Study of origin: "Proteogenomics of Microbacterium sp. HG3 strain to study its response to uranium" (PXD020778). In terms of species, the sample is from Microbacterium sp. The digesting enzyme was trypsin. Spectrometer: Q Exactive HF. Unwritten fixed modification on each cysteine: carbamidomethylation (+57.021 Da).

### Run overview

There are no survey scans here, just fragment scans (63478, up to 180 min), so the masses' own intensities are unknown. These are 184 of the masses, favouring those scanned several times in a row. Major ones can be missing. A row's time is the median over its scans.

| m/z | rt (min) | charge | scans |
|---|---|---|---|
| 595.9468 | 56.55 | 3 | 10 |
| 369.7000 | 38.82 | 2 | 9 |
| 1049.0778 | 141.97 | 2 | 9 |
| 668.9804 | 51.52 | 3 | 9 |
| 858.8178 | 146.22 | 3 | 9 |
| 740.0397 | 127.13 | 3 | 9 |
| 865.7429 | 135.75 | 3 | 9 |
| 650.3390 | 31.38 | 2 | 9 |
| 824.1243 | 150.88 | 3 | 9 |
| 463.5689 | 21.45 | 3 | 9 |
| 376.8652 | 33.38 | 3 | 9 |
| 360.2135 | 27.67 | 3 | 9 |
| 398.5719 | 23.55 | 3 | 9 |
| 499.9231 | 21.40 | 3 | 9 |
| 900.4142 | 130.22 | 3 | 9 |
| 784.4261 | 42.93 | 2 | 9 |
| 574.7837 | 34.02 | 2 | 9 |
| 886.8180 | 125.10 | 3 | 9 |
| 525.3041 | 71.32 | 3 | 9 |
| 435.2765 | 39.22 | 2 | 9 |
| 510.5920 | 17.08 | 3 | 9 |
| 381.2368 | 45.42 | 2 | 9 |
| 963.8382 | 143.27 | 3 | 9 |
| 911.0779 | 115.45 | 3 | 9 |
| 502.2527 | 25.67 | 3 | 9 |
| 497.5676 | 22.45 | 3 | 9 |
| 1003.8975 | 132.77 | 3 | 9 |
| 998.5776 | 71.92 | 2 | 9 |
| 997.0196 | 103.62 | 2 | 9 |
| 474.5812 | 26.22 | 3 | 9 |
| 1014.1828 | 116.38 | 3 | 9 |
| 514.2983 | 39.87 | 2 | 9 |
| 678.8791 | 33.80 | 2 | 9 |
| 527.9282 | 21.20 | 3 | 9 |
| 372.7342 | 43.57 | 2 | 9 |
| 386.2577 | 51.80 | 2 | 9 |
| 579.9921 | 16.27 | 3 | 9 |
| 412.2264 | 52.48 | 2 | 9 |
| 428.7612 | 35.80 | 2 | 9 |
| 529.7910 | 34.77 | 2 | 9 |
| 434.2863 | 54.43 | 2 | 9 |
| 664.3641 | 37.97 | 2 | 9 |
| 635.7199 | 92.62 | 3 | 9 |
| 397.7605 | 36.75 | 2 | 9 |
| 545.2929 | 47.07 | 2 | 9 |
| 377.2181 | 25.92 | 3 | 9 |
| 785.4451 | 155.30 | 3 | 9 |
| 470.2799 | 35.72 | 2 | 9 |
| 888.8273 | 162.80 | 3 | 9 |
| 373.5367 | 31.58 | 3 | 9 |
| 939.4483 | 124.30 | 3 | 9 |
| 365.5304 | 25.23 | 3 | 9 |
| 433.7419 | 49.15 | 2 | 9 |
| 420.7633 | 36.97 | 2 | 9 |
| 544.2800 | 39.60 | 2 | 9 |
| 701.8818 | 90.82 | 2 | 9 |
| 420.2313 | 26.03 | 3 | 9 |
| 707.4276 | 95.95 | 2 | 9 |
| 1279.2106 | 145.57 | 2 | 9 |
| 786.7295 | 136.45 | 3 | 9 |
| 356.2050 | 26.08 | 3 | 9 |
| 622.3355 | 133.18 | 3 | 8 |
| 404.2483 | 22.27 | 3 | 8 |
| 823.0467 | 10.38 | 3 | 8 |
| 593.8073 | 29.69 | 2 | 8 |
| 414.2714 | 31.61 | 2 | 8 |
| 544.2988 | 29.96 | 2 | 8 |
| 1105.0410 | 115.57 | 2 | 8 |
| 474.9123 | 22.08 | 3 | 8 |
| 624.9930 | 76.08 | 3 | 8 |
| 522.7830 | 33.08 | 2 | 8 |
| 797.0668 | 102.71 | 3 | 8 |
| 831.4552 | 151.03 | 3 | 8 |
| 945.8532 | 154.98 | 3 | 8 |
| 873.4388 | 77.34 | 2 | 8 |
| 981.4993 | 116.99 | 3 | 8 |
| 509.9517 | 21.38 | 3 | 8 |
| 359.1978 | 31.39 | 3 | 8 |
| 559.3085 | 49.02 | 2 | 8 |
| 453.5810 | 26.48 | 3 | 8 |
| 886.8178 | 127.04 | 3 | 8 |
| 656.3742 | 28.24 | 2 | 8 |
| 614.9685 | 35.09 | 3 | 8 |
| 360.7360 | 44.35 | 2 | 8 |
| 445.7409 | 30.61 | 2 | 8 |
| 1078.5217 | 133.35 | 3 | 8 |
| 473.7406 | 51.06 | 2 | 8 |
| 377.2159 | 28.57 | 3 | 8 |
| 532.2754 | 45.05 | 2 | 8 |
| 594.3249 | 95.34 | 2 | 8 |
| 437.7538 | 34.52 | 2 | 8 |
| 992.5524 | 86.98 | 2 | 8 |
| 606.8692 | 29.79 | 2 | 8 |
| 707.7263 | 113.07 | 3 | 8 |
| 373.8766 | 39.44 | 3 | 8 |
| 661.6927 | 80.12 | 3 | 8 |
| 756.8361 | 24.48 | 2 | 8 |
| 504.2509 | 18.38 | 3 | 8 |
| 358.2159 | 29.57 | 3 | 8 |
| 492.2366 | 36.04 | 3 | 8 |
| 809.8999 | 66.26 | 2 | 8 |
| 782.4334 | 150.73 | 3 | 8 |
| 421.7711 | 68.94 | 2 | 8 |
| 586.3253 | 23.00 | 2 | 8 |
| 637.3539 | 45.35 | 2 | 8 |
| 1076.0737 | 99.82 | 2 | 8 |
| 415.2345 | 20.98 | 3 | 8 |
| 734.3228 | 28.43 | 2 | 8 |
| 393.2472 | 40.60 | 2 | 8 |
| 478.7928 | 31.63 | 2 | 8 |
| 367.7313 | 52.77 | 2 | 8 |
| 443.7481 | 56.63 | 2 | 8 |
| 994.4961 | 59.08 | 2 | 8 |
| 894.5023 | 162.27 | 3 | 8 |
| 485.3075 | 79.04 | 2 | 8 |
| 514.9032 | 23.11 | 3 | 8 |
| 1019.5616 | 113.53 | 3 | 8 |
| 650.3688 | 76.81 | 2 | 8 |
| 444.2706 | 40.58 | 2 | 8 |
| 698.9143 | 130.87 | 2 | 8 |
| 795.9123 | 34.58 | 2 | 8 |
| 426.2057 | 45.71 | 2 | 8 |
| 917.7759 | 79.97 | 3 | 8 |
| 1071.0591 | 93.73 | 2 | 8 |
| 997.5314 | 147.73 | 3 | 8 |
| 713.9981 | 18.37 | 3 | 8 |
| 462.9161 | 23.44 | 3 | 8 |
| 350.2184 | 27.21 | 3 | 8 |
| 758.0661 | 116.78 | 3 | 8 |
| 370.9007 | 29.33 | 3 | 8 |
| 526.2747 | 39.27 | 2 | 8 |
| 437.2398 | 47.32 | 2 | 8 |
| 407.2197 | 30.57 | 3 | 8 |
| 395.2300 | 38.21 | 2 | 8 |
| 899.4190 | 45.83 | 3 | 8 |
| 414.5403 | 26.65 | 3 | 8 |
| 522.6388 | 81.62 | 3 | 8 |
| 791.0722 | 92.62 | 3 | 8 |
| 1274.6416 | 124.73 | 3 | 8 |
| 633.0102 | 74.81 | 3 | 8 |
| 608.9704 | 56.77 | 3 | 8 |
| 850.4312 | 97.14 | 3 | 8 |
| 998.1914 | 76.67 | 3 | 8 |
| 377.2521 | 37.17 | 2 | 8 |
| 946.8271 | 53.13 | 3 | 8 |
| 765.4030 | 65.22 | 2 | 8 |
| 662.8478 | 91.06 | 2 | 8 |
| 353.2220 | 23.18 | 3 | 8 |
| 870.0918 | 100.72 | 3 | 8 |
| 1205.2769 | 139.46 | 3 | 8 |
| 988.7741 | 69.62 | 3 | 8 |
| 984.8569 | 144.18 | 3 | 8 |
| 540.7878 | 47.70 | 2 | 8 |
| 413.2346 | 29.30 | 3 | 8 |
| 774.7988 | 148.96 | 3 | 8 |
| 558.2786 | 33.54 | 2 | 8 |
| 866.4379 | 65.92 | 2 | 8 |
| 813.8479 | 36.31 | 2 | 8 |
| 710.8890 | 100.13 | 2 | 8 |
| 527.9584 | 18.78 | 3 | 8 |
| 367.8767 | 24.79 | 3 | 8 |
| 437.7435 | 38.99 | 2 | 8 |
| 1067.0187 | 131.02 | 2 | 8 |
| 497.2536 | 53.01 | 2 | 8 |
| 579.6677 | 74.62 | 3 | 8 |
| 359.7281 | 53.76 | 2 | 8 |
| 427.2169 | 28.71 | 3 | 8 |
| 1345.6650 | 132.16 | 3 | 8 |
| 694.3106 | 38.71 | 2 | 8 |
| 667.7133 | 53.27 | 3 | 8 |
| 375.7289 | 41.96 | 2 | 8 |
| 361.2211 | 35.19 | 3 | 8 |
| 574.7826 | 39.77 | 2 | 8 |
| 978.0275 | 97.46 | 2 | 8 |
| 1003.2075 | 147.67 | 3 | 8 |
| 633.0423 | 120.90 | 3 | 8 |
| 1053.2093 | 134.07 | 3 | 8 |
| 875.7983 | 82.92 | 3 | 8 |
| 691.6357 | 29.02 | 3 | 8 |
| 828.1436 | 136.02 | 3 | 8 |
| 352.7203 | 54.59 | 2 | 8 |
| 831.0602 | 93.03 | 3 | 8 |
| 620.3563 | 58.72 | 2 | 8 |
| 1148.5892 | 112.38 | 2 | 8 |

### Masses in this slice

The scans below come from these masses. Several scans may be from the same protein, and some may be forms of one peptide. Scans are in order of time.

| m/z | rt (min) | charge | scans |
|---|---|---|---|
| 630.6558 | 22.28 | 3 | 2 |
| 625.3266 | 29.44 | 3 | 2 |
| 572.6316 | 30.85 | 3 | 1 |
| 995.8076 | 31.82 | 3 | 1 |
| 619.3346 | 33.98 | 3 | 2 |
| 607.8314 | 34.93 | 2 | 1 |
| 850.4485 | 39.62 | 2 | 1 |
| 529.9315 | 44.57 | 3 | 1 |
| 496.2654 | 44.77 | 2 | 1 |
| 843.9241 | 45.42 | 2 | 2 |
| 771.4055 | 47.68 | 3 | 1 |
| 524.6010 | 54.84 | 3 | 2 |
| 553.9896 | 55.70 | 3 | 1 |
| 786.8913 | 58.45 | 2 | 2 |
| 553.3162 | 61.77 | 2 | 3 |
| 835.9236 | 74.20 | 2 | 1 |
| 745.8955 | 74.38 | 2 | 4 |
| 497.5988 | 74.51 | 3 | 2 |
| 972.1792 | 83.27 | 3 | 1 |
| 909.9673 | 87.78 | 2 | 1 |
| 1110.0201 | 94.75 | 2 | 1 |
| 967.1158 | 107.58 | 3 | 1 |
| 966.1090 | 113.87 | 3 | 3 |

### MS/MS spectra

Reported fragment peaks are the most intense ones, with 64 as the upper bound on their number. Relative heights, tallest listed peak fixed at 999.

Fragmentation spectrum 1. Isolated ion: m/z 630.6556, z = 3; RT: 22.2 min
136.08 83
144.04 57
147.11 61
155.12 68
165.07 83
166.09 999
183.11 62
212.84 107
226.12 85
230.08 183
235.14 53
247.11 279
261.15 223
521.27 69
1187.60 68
Annotation: Y immonium = 136.08, y1 = 147.11, b2-CH4SO = 183.11, int(GAP) = 226.12, b2 = 247.11, y2 = 261.15, y4 = 521.27, y10 = 1187.60
Candidate sequences: {"VM(ox)QSLGAPRPTTNPYNK": 0.90}
Protein: Glycosyltransferase 2-like domain-containing protein (MLI01_16540, A0A4Y4B7K1, Microbacterium maritypicum)

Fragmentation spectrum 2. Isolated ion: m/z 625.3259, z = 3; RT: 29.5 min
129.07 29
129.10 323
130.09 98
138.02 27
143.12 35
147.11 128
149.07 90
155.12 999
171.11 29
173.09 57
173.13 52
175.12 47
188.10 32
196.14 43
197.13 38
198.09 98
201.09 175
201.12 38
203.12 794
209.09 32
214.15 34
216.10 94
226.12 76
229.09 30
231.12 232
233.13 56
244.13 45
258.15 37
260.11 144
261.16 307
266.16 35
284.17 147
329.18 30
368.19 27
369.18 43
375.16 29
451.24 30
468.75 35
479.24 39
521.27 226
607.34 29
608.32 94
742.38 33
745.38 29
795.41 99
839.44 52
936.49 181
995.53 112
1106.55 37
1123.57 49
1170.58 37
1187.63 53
Relative to scan 1, this peptide measures about 15.99 Da lighter. Shared peaks include that scan's y1, y2 and y4. Shifted by that mass: scan 1's b2 to 231.12.
Annotation: y1-H2O = 129.10, y1-NH3 = 130.09, y1 = 147.11, a2 = 203.12, b2 = 231.12, y2-NH3 = 244.13, int(SLG) = 258.15, y2 = 261.16, int(NPY) = 375.16, y4 = 521.27, y10-NH3 = 1170.58, y10 = 1187.63
Candidate sequences: {"VMQSLGAPRPTTNPYNK": 0.90}
Protein: Glycosyltransferase 2-like domain-containing protein (MLI01_16540, A0A4Y4B7K1, Microbacterium maritypicum)

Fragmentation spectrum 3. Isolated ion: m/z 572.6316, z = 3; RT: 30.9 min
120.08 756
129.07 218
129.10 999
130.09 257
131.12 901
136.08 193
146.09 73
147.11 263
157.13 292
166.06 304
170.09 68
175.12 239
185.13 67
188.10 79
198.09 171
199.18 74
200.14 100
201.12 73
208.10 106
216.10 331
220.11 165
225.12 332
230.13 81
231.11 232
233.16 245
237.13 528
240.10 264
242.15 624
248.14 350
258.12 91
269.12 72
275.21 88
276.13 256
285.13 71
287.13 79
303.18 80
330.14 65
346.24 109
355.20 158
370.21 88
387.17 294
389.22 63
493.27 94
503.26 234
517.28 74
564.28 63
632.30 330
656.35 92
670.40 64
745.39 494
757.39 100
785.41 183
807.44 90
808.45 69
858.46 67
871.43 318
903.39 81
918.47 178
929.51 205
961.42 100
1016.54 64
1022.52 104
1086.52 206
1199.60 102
Annotation: F immonium = 120.08, y1-H2O = 129.10, y1-NH3 = 130.09, Y immonium = 136.08, y1 = 147.11, b2-NH3 = 225.12, b2 = 242.15, y2 = 275.21, y3 = 346.24, b3 = 370.21, int(QFL) = 389.22, y4 = 493.27, b4 = 517.28, y5 = 656.35, y6 = 757.39, y7-CH4SO = 807.44, y7 = 871.43, y9 = 1086.52, y10 = 1199.60
Candidate sequences: {"IQQFLSQNTYM(ox)AKK": 0.99}
Protein: F0F1 ATP synthase subunit beta (atpD, A0ACD4B2A3, Microbacterium maritypicum)
Probable second peptide in the scan: QSAILEAEGAR [z=2] - y1 = 175.12, b2 = 216.10, b3 = 287.13, y3 = 303.18, y5 = 503.26, y6 = 632.30, y7 = 745.39, y8 = 858.46, y9 = 929.51

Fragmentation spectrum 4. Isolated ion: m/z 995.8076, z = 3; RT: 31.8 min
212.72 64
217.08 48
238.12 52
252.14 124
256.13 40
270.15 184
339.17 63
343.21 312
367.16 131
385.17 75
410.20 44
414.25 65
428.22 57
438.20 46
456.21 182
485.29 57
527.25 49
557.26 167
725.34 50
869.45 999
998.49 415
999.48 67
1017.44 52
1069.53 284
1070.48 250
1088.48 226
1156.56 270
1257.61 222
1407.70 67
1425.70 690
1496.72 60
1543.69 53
Annotation: no assignments
Candidate sequences: no confident match

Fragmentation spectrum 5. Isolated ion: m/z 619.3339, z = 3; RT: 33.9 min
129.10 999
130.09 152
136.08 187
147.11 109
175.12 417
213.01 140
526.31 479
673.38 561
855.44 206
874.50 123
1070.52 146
Annotation: y1-H2O = 129.10, y1-NH3 = 130.09, Y immonium = 136.08, y1 = 147.11, b4 = 526.31, b5 = 673.38, y7 = 855.44, y9 = 1070.52
Candidate sequences: {"RIQQFLSQNTYMAKK": 0.90}
Protein: F0F1 ATP synthase subunit beta (atpD, A0ACD4B2A3, Microbacterium maritypicum)

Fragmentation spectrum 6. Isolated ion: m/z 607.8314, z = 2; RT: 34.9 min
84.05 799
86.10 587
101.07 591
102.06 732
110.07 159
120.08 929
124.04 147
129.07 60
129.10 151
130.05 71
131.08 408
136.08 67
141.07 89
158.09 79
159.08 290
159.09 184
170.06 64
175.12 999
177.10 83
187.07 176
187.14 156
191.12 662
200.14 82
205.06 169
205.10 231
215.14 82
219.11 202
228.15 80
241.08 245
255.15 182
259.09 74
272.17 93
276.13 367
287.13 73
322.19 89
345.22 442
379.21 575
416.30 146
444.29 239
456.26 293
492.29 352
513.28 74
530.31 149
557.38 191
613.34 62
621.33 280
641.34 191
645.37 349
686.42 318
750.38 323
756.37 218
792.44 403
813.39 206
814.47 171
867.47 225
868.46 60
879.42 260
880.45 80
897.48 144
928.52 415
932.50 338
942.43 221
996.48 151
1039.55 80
Annotation: E-H2O immonium = 84.05, L/I immonium = 86.10, Q immonium = 101.07, E immonium = 102.06, a2 = 131.08, b2-H2O = 141.07, y1-NH3 = 158.09, b2 = 159.08, y1 = 175.12, b3 = 287.13, y3 = 345.22, y4 = 444.29, y5 = 557.38, y6 = 686.42, y7 = 814.47, y8 = 928.52, y9-NH3 = 1039.55
Candidate sequences: {"SAQNQELVGLR": 0.99}

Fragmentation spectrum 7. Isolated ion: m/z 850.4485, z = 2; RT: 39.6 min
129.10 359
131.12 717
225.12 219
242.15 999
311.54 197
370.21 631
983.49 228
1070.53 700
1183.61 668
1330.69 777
Compared with scan 3, the neutral mass is about 15.99 Da lighter. The peaks in common include that scan's b2 and b3. Shifted by that mass: that scan's y9 to 1070.53, y10 to 1183.61.
Annotation: y1-H2O = 129.10, b2-NH3 = 225.12, b2 = 242.15, b3 = 370.21, y8 = 983.49, y9 = 1070.53, y10 = 1183.61, y11 = 1330.69
Candidate sequences: {"IQQFLSQNTYMAKK": 0.90}
Protein: F0F1 ATP synthase subunit beta (atpD, A0ACD4B2A3, Microbacterium maritypicum)

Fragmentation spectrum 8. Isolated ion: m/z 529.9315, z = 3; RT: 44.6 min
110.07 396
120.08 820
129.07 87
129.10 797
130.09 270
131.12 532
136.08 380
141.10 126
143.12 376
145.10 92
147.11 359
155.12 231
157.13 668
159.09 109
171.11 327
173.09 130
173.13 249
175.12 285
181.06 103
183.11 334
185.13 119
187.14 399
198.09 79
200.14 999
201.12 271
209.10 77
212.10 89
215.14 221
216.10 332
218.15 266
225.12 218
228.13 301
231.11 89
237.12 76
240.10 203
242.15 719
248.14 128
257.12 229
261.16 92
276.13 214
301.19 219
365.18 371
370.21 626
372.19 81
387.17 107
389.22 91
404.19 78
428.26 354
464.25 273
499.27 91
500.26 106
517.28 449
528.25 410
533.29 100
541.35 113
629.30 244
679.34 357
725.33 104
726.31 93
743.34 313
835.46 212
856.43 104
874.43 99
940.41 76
Compared with scan 3, this peptide measures about 128.10 Da lighter. Shared peaks include that scan's b2, b3, b4 and y1. Shifted by that mass: scan 3's y3 to 218.15 (y2 here), y5 to 528.25 (y4 here), y6 to 629.30 (y5 here), y7 to 743.34 (y6 here).
Annotation: F immonium = 120.08, y1-H2O = 129.10, y1-NH3 = 130.09, Y immonium = 136.08, y1 = 147.11, y2-H2O = 200.14, y2-NH3 = 201.12, y2 = 218.15, b2-NH3 = 225.12, b2 = 242.15, y3-CH4SO = 301.19, y3 = 365.18, b3 = 370.21, int(QFL) = 389.22, int(QQF) = 404.19, y4-CH4SO = 464.25, b4-H2O = 499.27, b4-NH3 = 500.26, b4 = 517.28, y4 = 528.25, y5 = 629.30, y6-CH4SO = 679.34, y6-H2O = 725.33, y6-NH3 = 726.31, y6 = 743.34
Candidate sequences: {"IQQFLSQNTYM(ox)AK": 0.99}
Protein: F0F1 ATP synthase subunit beta (atpD, A0ACD4B2A3, Microbacterium maritypicum)

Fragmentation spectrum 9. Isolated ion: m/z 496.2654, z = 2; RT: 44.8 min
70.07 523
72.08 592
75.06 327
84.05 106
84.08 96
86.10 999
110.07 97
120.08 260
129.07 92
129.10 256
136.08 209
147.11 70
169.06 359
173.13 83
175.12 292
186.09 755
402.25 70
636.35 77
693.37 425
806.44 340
Annotation: Q-NH3 immonium = 84.05, L/I immonium = 86.10, F immonium = 120.08, b2-NH3 = 169.06, y1 = 175.12, b2 = 186.09, y4 = 402.25, y6 = 636.35, y7 = 693.37, y8 = 806.44
Candidate sequences: {"GQLGSFGGIR": 0.90}
Protein: Glycosyltransferase 2-like domain-containing protein (MLI01_16540, A0A4Y4B7K1, Microbacterium maritypicum)

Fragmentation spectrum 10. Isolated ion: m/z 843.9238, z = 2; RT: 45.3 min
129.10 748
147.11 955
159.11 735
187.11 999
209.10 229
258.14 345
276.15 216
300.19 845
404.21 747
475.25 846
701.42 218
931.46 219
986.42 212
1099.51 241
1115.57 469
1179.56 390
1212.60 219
Annotation: y1-H2O = 129.10, y1 = 147.11, a2 = 159.11, b2 = 187.11, int(AH) = 209.10, y2-H2O = 258.14, y2 = 276.15, b3 = 300.19, y4 = 404.21, y5 = 475.25, y7 = 701.42, y9 = 931.46, b9 = 986.42, b10 = 1099.51, y11 = 1179.56, b11 = 1212.60
Candidate sequences: {"SVIAHTM(ox)DDLLAGAEK": 0.99}

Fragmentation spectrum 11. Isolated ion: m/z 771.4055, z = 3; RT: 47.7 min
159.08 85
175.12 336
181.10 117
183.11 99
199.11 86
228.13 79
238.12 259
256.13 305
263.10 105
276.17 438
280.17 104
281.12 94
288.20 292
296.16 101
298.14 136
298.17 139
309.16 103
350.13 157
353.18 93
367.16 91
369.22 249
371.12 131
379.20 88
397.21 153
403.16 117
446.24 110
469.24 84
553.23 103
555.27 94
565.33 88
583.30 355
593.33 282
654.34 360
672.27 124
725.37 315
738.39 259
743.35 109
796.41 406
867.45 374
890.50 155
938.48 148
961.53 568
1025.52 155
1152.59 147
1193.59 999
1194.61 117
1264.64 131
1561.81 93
Annotation: b2 = 159.08, y1 = 175.12, int(PT-H2O) = 181.10, int(PT) = 199.11, a3 = 228.13, b3-H2O = 238.12, b3 = 256.13, int(TPV-H2O) = 280.17, int(PPT) = 296.16, int(TPV) = 298.17, b4 = 353.18, int(PTVA) = 369.22, int(PPTT) = 397.21, y4 = 446.24, b6 = 555.27, y5 = 583.30, int(PPTTPV) = 593.33, y6 = 654.34, y7 = 725.37, y8 = 796.41, y9 = 867.45, y10 = 938.48, y11 = 1025.52, y13 = 1193.59, y14 = 1264.64, y17 = 1561.81
Candidate sequences: {"SAPPTTPVPTVAPASAAAAAHAAER": 0.99}

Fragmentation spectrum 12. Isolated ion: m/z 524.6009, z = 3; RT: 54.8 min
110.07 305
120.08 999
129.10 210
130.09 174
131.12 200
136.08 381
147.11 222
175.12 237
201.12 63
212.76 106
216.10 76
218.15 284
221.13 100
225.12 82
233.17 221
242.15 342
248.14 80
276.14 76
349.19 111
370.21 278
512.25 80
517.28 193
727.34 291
Relative to scan 8, the neutral mass is about 15.99 Da lighter. Recurring here: scan 8's b2, b3, b4, y1 and y2. Shifted by that mass: that scan's y3 to 349.19, y4 to 512.25, y6 to 727.34.
Annotation: F immonium = 120.08, y1-H2O = 129.10, y1-NH3 = 130.09, Y immonium = 136.08, y1 = 147.11, y2-NH3 = 201.12, int(SQ) = 216.10, y2 = 218.15, b2-NH3 = 225.12, b2 = 242.15, int(QF-CO) = 248.14, int(QF) = 276.14, y3 = 349.19, b3 = 370.21, y4 = 512.25, b4 = 517.28, y6 = 727.34
Candidate sequences: {"IQQFLSQNTYMAK": 0.99}
Protein: F0F1 ATP synthase subunit beta (atpD, A0ACD4B2A3, Microbacterium maritypicum)

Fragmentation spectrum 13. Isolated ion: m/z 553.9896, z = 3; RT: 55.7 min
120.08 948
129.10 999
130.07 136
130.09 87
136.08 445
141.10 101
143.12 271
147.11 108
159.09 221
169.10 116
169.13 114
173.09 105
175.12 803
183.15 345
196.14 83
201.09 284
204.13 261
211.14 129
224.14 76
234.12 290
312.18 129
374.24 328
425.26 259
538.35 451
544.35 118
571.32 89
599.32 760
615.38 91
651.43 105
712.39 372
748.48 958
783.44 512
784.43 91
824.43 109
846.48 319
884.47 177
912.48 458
Annotation: int(EA-CO) = 173.09, y1 = 175.12, int(PL-CO) = 183.15, int(EA) = 201.09, int(PL) = 211.14, y2 = 312.18, y3 = 425.26, y4 = 538.35, a5 = 571.32, b5 = 599.32, y5 = 651.43, b6 = 712.39, y6 = 748.48, b7 = 783.44, b8 = 912.48
Candidate sequences: {"RIEAEIAEPLLLHR": 0.99}

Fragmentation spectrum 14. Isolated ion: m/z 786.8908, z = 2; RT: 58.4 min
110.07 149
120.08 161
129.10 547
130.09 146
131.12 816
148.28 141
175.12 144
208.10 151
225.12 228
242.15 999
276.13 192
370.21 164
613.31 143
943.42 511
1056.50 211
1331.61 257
Against scan 7, the neutral mass is about 127.12 Da lighter. The peaks in common include that scan's b2 and b3. Moved by the same mass: scan 7's y9 to 943.42 (y8 here), y10 to 1056.50 (y9 here).
Annotation: F immonium = 120.08, y1-H2O = 129.10, y1-NH3 = 130.09, b2-NH3 = 225.12, b2 = 242.15, int(QF) = 276.13, b3 = 370.21, y5 = 613.31, y8 = 943.42, y9 = 1056.50, y11 = 1331.61
Candidate sequences: {"IQQFLSQN(deam)TYMAK": 0.65, "IQQFLSQ(deam)NTYMAK": 0.25}
The doubt is over which residue is modified.
Protein: F0F1 ATP synthase subunit beta (atpD, A0ACD4B2A3, Microbacterium maritypicum)

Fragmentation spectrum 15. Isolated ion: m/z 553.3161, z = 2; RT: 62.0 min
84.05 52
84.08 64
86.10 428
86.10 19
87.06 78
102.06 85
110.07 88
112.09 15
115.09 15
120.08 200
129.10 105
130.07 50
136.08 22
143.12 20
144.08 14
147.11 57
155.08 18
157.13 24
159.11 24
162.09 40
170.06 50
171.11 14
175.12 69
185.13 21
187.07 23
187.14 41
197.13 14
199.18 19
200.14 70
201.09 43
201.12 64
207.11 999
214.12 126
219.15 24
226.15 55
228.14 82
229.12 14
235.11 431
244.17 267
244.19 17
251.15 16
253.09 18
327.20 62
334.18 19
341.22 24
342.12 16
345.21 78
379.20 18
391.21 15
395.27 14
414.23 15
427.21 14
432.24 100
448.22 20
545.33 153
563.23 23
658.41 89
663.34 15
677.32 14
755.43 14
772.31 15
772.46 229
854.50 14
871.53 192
Annotation: K-NH3 immonium = 84.08, L/I immonium = 86.10, N immonium = 87.06, F immonium = 120.08, y1-H2O = 129.10, y1 = 147.11, int(NI-CO) = 200.14, int(IS) = 201.12, a2 = 207.11, int(VN) = 214.12, y2-H2O = 226.15, int(NI) = 228.14, b2 = 235.11, y2 = 244.17, y3-H2O = 327.20, b3 = 334.18, int(NII) = 341.22, y3 = 345.21, y4-H2O = 414.23, y4 = 432.24, b4 = 448.22, y5 = 545.33, y6 = 658.41, y7-NH3 = 755.43, y7 = 772.46, y8-NH3 = 854.50, y8 = 871.53
Candidate sequences: {"SFVNIISTPK": 0.99}

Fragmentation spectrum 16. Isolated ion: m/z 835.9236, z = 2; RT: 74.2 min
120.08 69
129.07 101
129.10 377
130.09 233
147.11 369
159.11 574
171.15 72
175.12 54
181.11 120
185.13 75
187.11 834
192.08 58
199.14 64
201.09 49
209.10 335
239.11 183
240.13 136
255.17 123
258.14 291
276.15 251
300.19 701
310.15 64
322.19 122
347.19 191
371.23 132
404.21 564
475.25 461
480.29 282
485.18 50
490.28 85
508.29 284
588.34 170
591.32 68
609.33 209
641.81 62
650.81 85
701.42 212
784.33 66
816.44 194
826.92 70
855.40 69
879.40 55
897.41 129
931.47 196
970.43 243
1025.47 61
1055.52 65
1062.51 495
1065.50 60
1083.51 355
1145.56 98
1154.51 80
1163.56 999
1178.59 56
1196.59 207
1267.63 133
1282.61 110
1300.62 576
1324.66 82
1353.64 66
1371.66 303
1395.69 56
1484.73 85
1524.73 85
Against scan 10, this peptide measures about 16.00 Da lighter. Recurring here: that scan's b2, b3, y1, y2, y4, y5, y7 and y9. Shifted by that mass: scan 10's b9 to 970.43, b10 to 1083.51, b11 to 1196.59, y11 to 1163.56.
Annotation: int(AG) = 129.07, y1-H2O = 129.10, y1-NH3 = 130.09, y1 = 147.11, a2 = 159.11, int(AH-CO) = 181.11, int(IA) = 185.13, b2 = 187.11, int(AE) = 201.09, int(AH) = 209.10, int(HT) = 239.11, y2-H2O = 258.14, y2 = 276.15, b3 = 300.19, int(AHT) = 310.15, int(IAH) = 322.19, y3 = 347.19, b4 = 371.23, y4 = 404.21, y5 = 475.25, a5 = 480.29, int(HTMD) = 485.18, b5-H2O = 490.28, b5 = 508.29, y6 = 588.34, b6-H2O = 591.32, b6 = 609.33, y12-H2O++ = 641.81, y12++ = 650.81, y7 = 701.42, y8 = 816.44, precursor-H2O++ = 826.92, b8 = 855.40, y9 = 931.47, b9 = 970.43, a10 = 1055.52, y10 = 1062.51, b10-H2O = 1065.50, b10 = 1083.51, y11-H2O = 1145.56, y11 = 1163.56, b11-H2O = 1178.59, b11 = 1196.59, b12 = 1267.63, y12-H2O = 1282.61, y12 = 1300.62, b13 = 1324.66, y13-H2O = 1353.64, y13 = 1371.66, b14 = 1395.69, y14 = 1484.73, b15 = 1524.73
Candidate sequences: {"SVIAHTMDDLLAGAEK": 0.99}

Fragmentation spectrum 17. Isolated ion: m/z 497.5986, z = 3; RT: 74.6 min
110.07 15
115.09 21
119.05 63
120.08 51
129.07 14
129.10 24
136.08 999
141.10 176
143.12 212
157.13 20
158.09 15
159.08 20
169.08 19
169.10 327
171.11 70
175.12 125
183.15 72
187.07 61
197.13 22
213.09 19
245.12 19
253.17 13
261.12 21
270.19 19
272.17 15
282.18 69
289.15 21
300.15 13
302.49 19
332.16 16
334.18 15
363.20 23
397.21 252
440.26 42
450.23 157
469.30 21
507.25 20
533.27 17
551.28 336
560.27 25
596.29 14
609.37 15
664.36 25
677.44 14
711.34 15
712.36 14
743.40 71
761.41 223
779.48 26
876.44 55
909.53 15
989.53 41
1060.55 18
Annotation: Y immonium = 136.08, int(PA-CO) = 141.10, a2 = 143.12, y1-NH3 = 158.09, int(PA) = 169.10, b2 = 171.11, y1 = 175.12, int(DP) = 213.09, y2-NH3 = 245.12, int(YP) = 261.12, int(PAI) = 282.18, int(YPA) = 332.16, b3 = 334.18, y3 = 363.20, int(PAID) = 397.21, y4 = 450.23, y5-H2O = 533.27, y5 = 551.28, y6 = 664.36, b7-H2O = 712.36, y7-H2O = 743.40, y7 = 761.41, y8 = 876.44, y9 = 989.53
Candidate sequences: {"GLYPAIDPLTSTSR": 0.99}
Protein: F0F1 ATP synthase subunit beta (atpD, A0ACD4B2A3, Microbacterium maritypicum)

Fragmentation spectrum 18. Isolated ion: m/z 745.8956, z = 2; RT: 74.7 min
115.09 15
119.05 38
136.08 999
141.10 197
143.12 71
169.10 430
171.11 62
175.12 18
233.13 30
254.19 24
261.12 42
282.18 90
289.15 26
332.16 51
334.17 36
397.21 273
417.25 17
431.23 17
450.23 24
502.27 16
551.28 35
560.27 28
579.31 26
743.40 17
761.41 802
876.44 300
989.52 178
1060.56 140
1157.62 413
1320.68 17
The same neutral mass as scan 17, in a different charge state and at about the same time. The peaks in common include scan 17's b2, b3, y1, y4, y5, y7, y8 and y9.
Annotation: Y immonium = 136.08, int(PA-CO) = 141.10, a2 = 143.12, int(PA) = 169.10, b2 = 171.11, y1 = 175.12, int(YP-CO) = 233.13, int(YP) = 261.12, int(PAI) = 282.18, int(YPA) = 332.16, b3 = 334.17, int(PAID) = 397.21, b4 = 431.23, y4 = 450.23, b5 = 502.27, y5 = 551.28, y11++ = 579.31, y7-H2O = 743.40, y7 = 761.41, y8 = 876.44, y9 = 989.52, y10 = 1060.56, y11 = 1157.62, y12 = 1320.68
Candidate sequences: {"GLYPAIDPLTSTSR": 0.99}
Protein: F0F1 ATP synthase subunit beta (atpD, A0ACD4B2A3, Microbacterium maritypicum)

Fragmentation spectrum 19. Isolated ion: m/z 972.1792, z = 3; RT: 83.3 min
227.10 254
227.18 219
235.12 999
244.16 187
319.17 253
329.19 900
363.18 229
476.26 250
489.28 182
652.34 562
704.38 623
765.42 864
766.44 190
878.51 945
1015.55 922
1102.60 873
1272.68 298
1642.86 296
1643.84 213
Annotation: int(PE) = 227.10, b2 = 227.18, int(PH) = 235.12, y3 = 319.17, int(PHQ) = 363.18, int(PHQI) = 476.26, y5 = 489.28, y6 = 652.34, b6 = 704.38, y7 = 765.42, y8 = 878.51, y10 = 1102.60, b11 = 1272.68, y15 = 1642.86
Candidate sequences: {"LLDPHQITKPEPEGAWSHLLYAVSGR": 0.90}

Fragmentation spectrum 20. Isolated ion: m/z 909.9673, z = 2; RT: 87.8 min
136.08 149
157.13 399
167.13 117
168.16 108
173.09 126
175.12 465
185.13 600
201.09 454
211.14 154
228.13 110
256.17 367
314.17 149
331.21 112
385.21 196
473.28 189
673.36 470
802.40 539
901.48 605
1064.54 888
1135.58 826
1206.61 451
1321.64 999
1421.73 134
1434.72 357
Annotation: Y immonium = 136.08, a2 = 157.13, int(AE-CO) = 173.09, y1 = 175.12, b2 = 185.13, int(AE) = 201.09, int(AGV) = 228.13, b3 = 256.17, int(LAE) = 314.17, y3 = 331.21, b4 = 385.21, y5 = 473.28, y7 = 673.36, y8 = 802.40, y9 = 901.48, y10 = 1064.54, y11 = 1135.58, y12 = 1206.61, y13 = 1321.64, y14 = 1434.72
Candidate sequences: {"ALAELDAAYVEAEAAGVR": 0.99}

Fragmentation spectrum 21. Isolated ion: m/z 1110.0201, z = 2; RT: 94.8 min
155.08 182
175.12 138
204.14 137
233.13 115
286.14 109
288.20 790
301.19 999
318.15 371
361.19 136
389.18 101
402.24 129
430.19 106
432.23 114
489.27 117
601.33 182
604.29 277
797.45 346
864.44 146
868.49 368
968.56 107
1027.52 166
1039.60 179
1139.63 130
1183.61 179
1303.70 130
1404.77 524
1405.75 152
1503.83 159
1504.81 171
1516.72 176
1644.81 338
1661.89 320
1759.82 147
Annotation: b2 = 155.08, y2 = 204.14, int(STP) = 286.14, y3 = 301.19, b3 = 318.15, a4 = 361.19, b4 = 389.18, y4 = 402.24, y5 = 489.27, y6 = 604.29, y8 = 864.44, y9 = 1027.52, y11 = 1183.61, y14 = 1516.72, y16 = 1644.81, y17 = 1759.82
Candidate sequences: {"GPYAADGAEGFGVYFIDSTPGK": 0.99}

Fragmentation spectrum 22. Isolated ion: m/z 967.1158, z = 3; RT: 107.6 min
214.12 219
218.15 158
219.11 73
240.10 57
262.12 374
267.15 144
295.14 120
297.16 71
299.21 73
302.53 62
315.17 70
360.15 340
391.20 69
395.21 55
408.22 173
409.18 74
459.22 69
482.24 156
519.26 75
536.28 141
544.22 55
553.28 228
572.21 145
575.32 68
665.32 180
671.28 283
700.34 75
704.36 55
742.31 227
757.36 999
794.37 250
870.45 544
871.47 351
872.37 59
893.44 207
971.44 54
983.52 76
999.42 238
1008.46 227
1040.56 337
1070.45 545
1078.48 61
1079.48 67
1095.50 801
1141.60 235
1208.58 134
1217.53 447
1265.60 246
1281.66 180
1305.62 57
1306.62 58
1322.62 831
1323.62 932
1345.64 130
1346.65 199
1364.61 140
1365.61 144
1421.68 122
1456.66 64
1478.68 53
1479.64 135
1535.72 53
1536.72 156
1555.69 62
Annotation: int(NV) = 214.12, y2 = 218.15, int(AF) = 219.11, int(FN) = 262.12, int(FF-CO) = 267.15, int(FF) = 295.14, int(GGIS) = 315.17, y3-NH3 = 391.20, y3 = 408.22, int(FFN) = 409.18, y4-NH3 = 519.26, y4 = 536.28, a5 = 544.22, b5 = 572.21, y5 = 665.32, b6 = 671.28, b7 = 742.31, y6 = 794.37, y7 = 893.44, b9 = 999.42, y8 = 1008.46, b10 = 1070.45, y9-NH3 = 1078.48, y9-NH3 iso1 = 1079.48, y9 = 1095.50, y10 = 1208.58, b11 = 1217.53, y11 = 1265.60, y12 = 1322.62, y12 iso1 = 1323.62, y13 = 1421.68, y14 = 1535.72
Candidate sequences: {"GDFDHVAEQAFFNVGGISDVEEQW(kyn)AK": 0.90}
Protein: F0F1 ATP synthase subunit beta (atpD, A0ACD4B2A3, Microbacterium maritypicum)

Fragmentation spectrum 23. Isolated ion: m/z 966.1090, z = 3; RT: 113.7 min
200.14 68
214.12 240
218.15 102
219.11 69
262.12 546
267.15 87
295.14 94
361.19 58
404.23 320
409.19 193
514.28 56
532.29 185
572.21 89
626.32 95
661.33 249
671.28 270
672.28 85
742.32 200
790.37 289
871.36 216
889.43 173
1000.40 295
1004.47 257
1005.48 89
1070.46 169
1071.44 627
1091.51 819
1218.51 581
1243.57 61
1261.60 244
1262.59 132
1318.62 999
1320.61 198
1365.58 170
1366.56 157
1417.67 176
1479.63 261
Relative to scan 22, the neutral mass is about 3.02 Da lighter. Shared peaks include that scan's b5, b6, b7 and y2.
Annotation: y2-H2O = 200.14, int(NV) = 214.12, y2 = 218.15, int(AF) = 219.11, int(FN) = 262.12, int(FF-CO) = 267.15, int(FF) = 295.14, int(FNV) = 361.19, y3 = 404.23, int(FFN) = 409.19, y4-H2O = 514.28, y4 = 532.29, b5 = 572.21, y5 = 661.33, b6 = 671.28, b7 = 742.32, y6 = 790.37, b8 = 871.36, y7 = 889.43, b9 = 1000.40, y8 = 1004.47, b10 = 1071.44, y9 = 1091.51, b11 = 1218.51, y11 = 1261.60, y12 = 1318.62, b12 = 1365.58, y13 = 1417.67, b13 = 1479.63
Candidate sequences: {"GDFDHVAEQ(deam)AFFNVGGISDVEEQWAK": 0.99}
Protein: F0F1 ATP synthase subunit beta (atpD, A0ACD4B2A3, Microbacterium maritypicum)

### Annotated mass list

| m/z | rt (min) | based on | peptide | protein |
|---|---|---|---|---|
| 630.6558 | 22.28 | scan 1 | VM(ox)QSLGAPRPTTNPYNK | Glycosyltransferase 2-like domain-containing protein (A0A4Y4B7K1) |
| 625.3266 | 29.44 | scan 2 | VMQSLGAPRPTTNPYNK | Glycosyltransferase 2-like domain-containing protein (A0A4Y4B7K1) |
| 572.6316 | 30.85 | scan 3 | IQQFLSQNTYM(ox)AKK | atpD |
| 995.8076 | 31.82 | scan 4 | no label | - |
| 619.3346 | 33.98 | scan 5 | RIQQFLSQNTYMAKK | atpD |
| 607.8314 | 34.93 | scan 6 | SAQNQELVGLR | - |
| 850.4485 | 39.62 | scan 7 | IQQFLSQNTYMAKK | atpD |
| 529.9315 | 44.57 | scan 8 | IQQFLSQNTYM(ox)AK | atpD |
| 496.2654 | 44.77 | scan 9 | GQLGSFGGIR | Glycosyltransferase 2-like domain-containing protein (A0A4Y4B7K1) |
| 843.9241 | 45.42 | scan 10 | SVIAHTM(ox)DDLLAGAEK | - |
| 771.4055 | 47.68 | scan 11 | SAPPTTPVPTVAPASAAAAAHAAER | - |
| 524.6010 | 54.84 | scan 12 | IQQFLSQNTYMAK | atpD |
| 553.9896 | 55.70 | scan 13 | RIEAEIAEPLLLHR | - |
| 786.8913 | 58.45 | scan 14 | IQQFLSQN(deam)TYMAK (site uncertain) | atpD |
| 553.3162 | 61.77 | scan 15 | SFVNIISTPK | - |
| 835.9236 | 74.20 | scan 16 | SVIAHTMDDLLAGAEK | - |
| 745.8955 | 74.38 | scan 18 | GLYPAIDPLTSTSR | atpD |
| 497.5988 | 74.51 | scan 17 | GLYPAIDPLTSTSR | atpD |
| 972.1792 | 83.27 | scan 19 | LLDPHQITKPEPEGAWSHLLYAVSGR | - |
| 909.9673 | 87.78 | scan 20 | ALAELDAAYVEAEAAGVR | - |
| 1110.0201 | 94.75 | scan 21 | GPYAADGAEGFGVYFIDSTPGK | - |
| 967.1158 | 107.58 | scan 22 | GDFDHVAEQAFFNVGGISDVEEQW(kyn)AK | atpD |
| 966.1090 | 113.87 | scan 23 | GDFDHVAEQ(deam)AFFNVGGISDVEEQWAK | atpD |

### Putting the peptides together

- Scans 1, 2 and 9: 2 peptides of Glycosyltransferase 2-like domain-containing protein (MLI01_16540, A0A4Y4B7K1, Microbacterium maritypicum). These scans cover residues 337-353 and 490-499 of its 670 residues.
- Scans 3, 5, 7, 8, 12, 14, 17, 18, 22 and 23: 5 peptides of F0F1 ATP synthase subunit beta (atpD, A0ACD4B2A3, Microbacterium maritypicum). These scans cover residues 349-362, 415-429 and 453-478 of its 484 residues.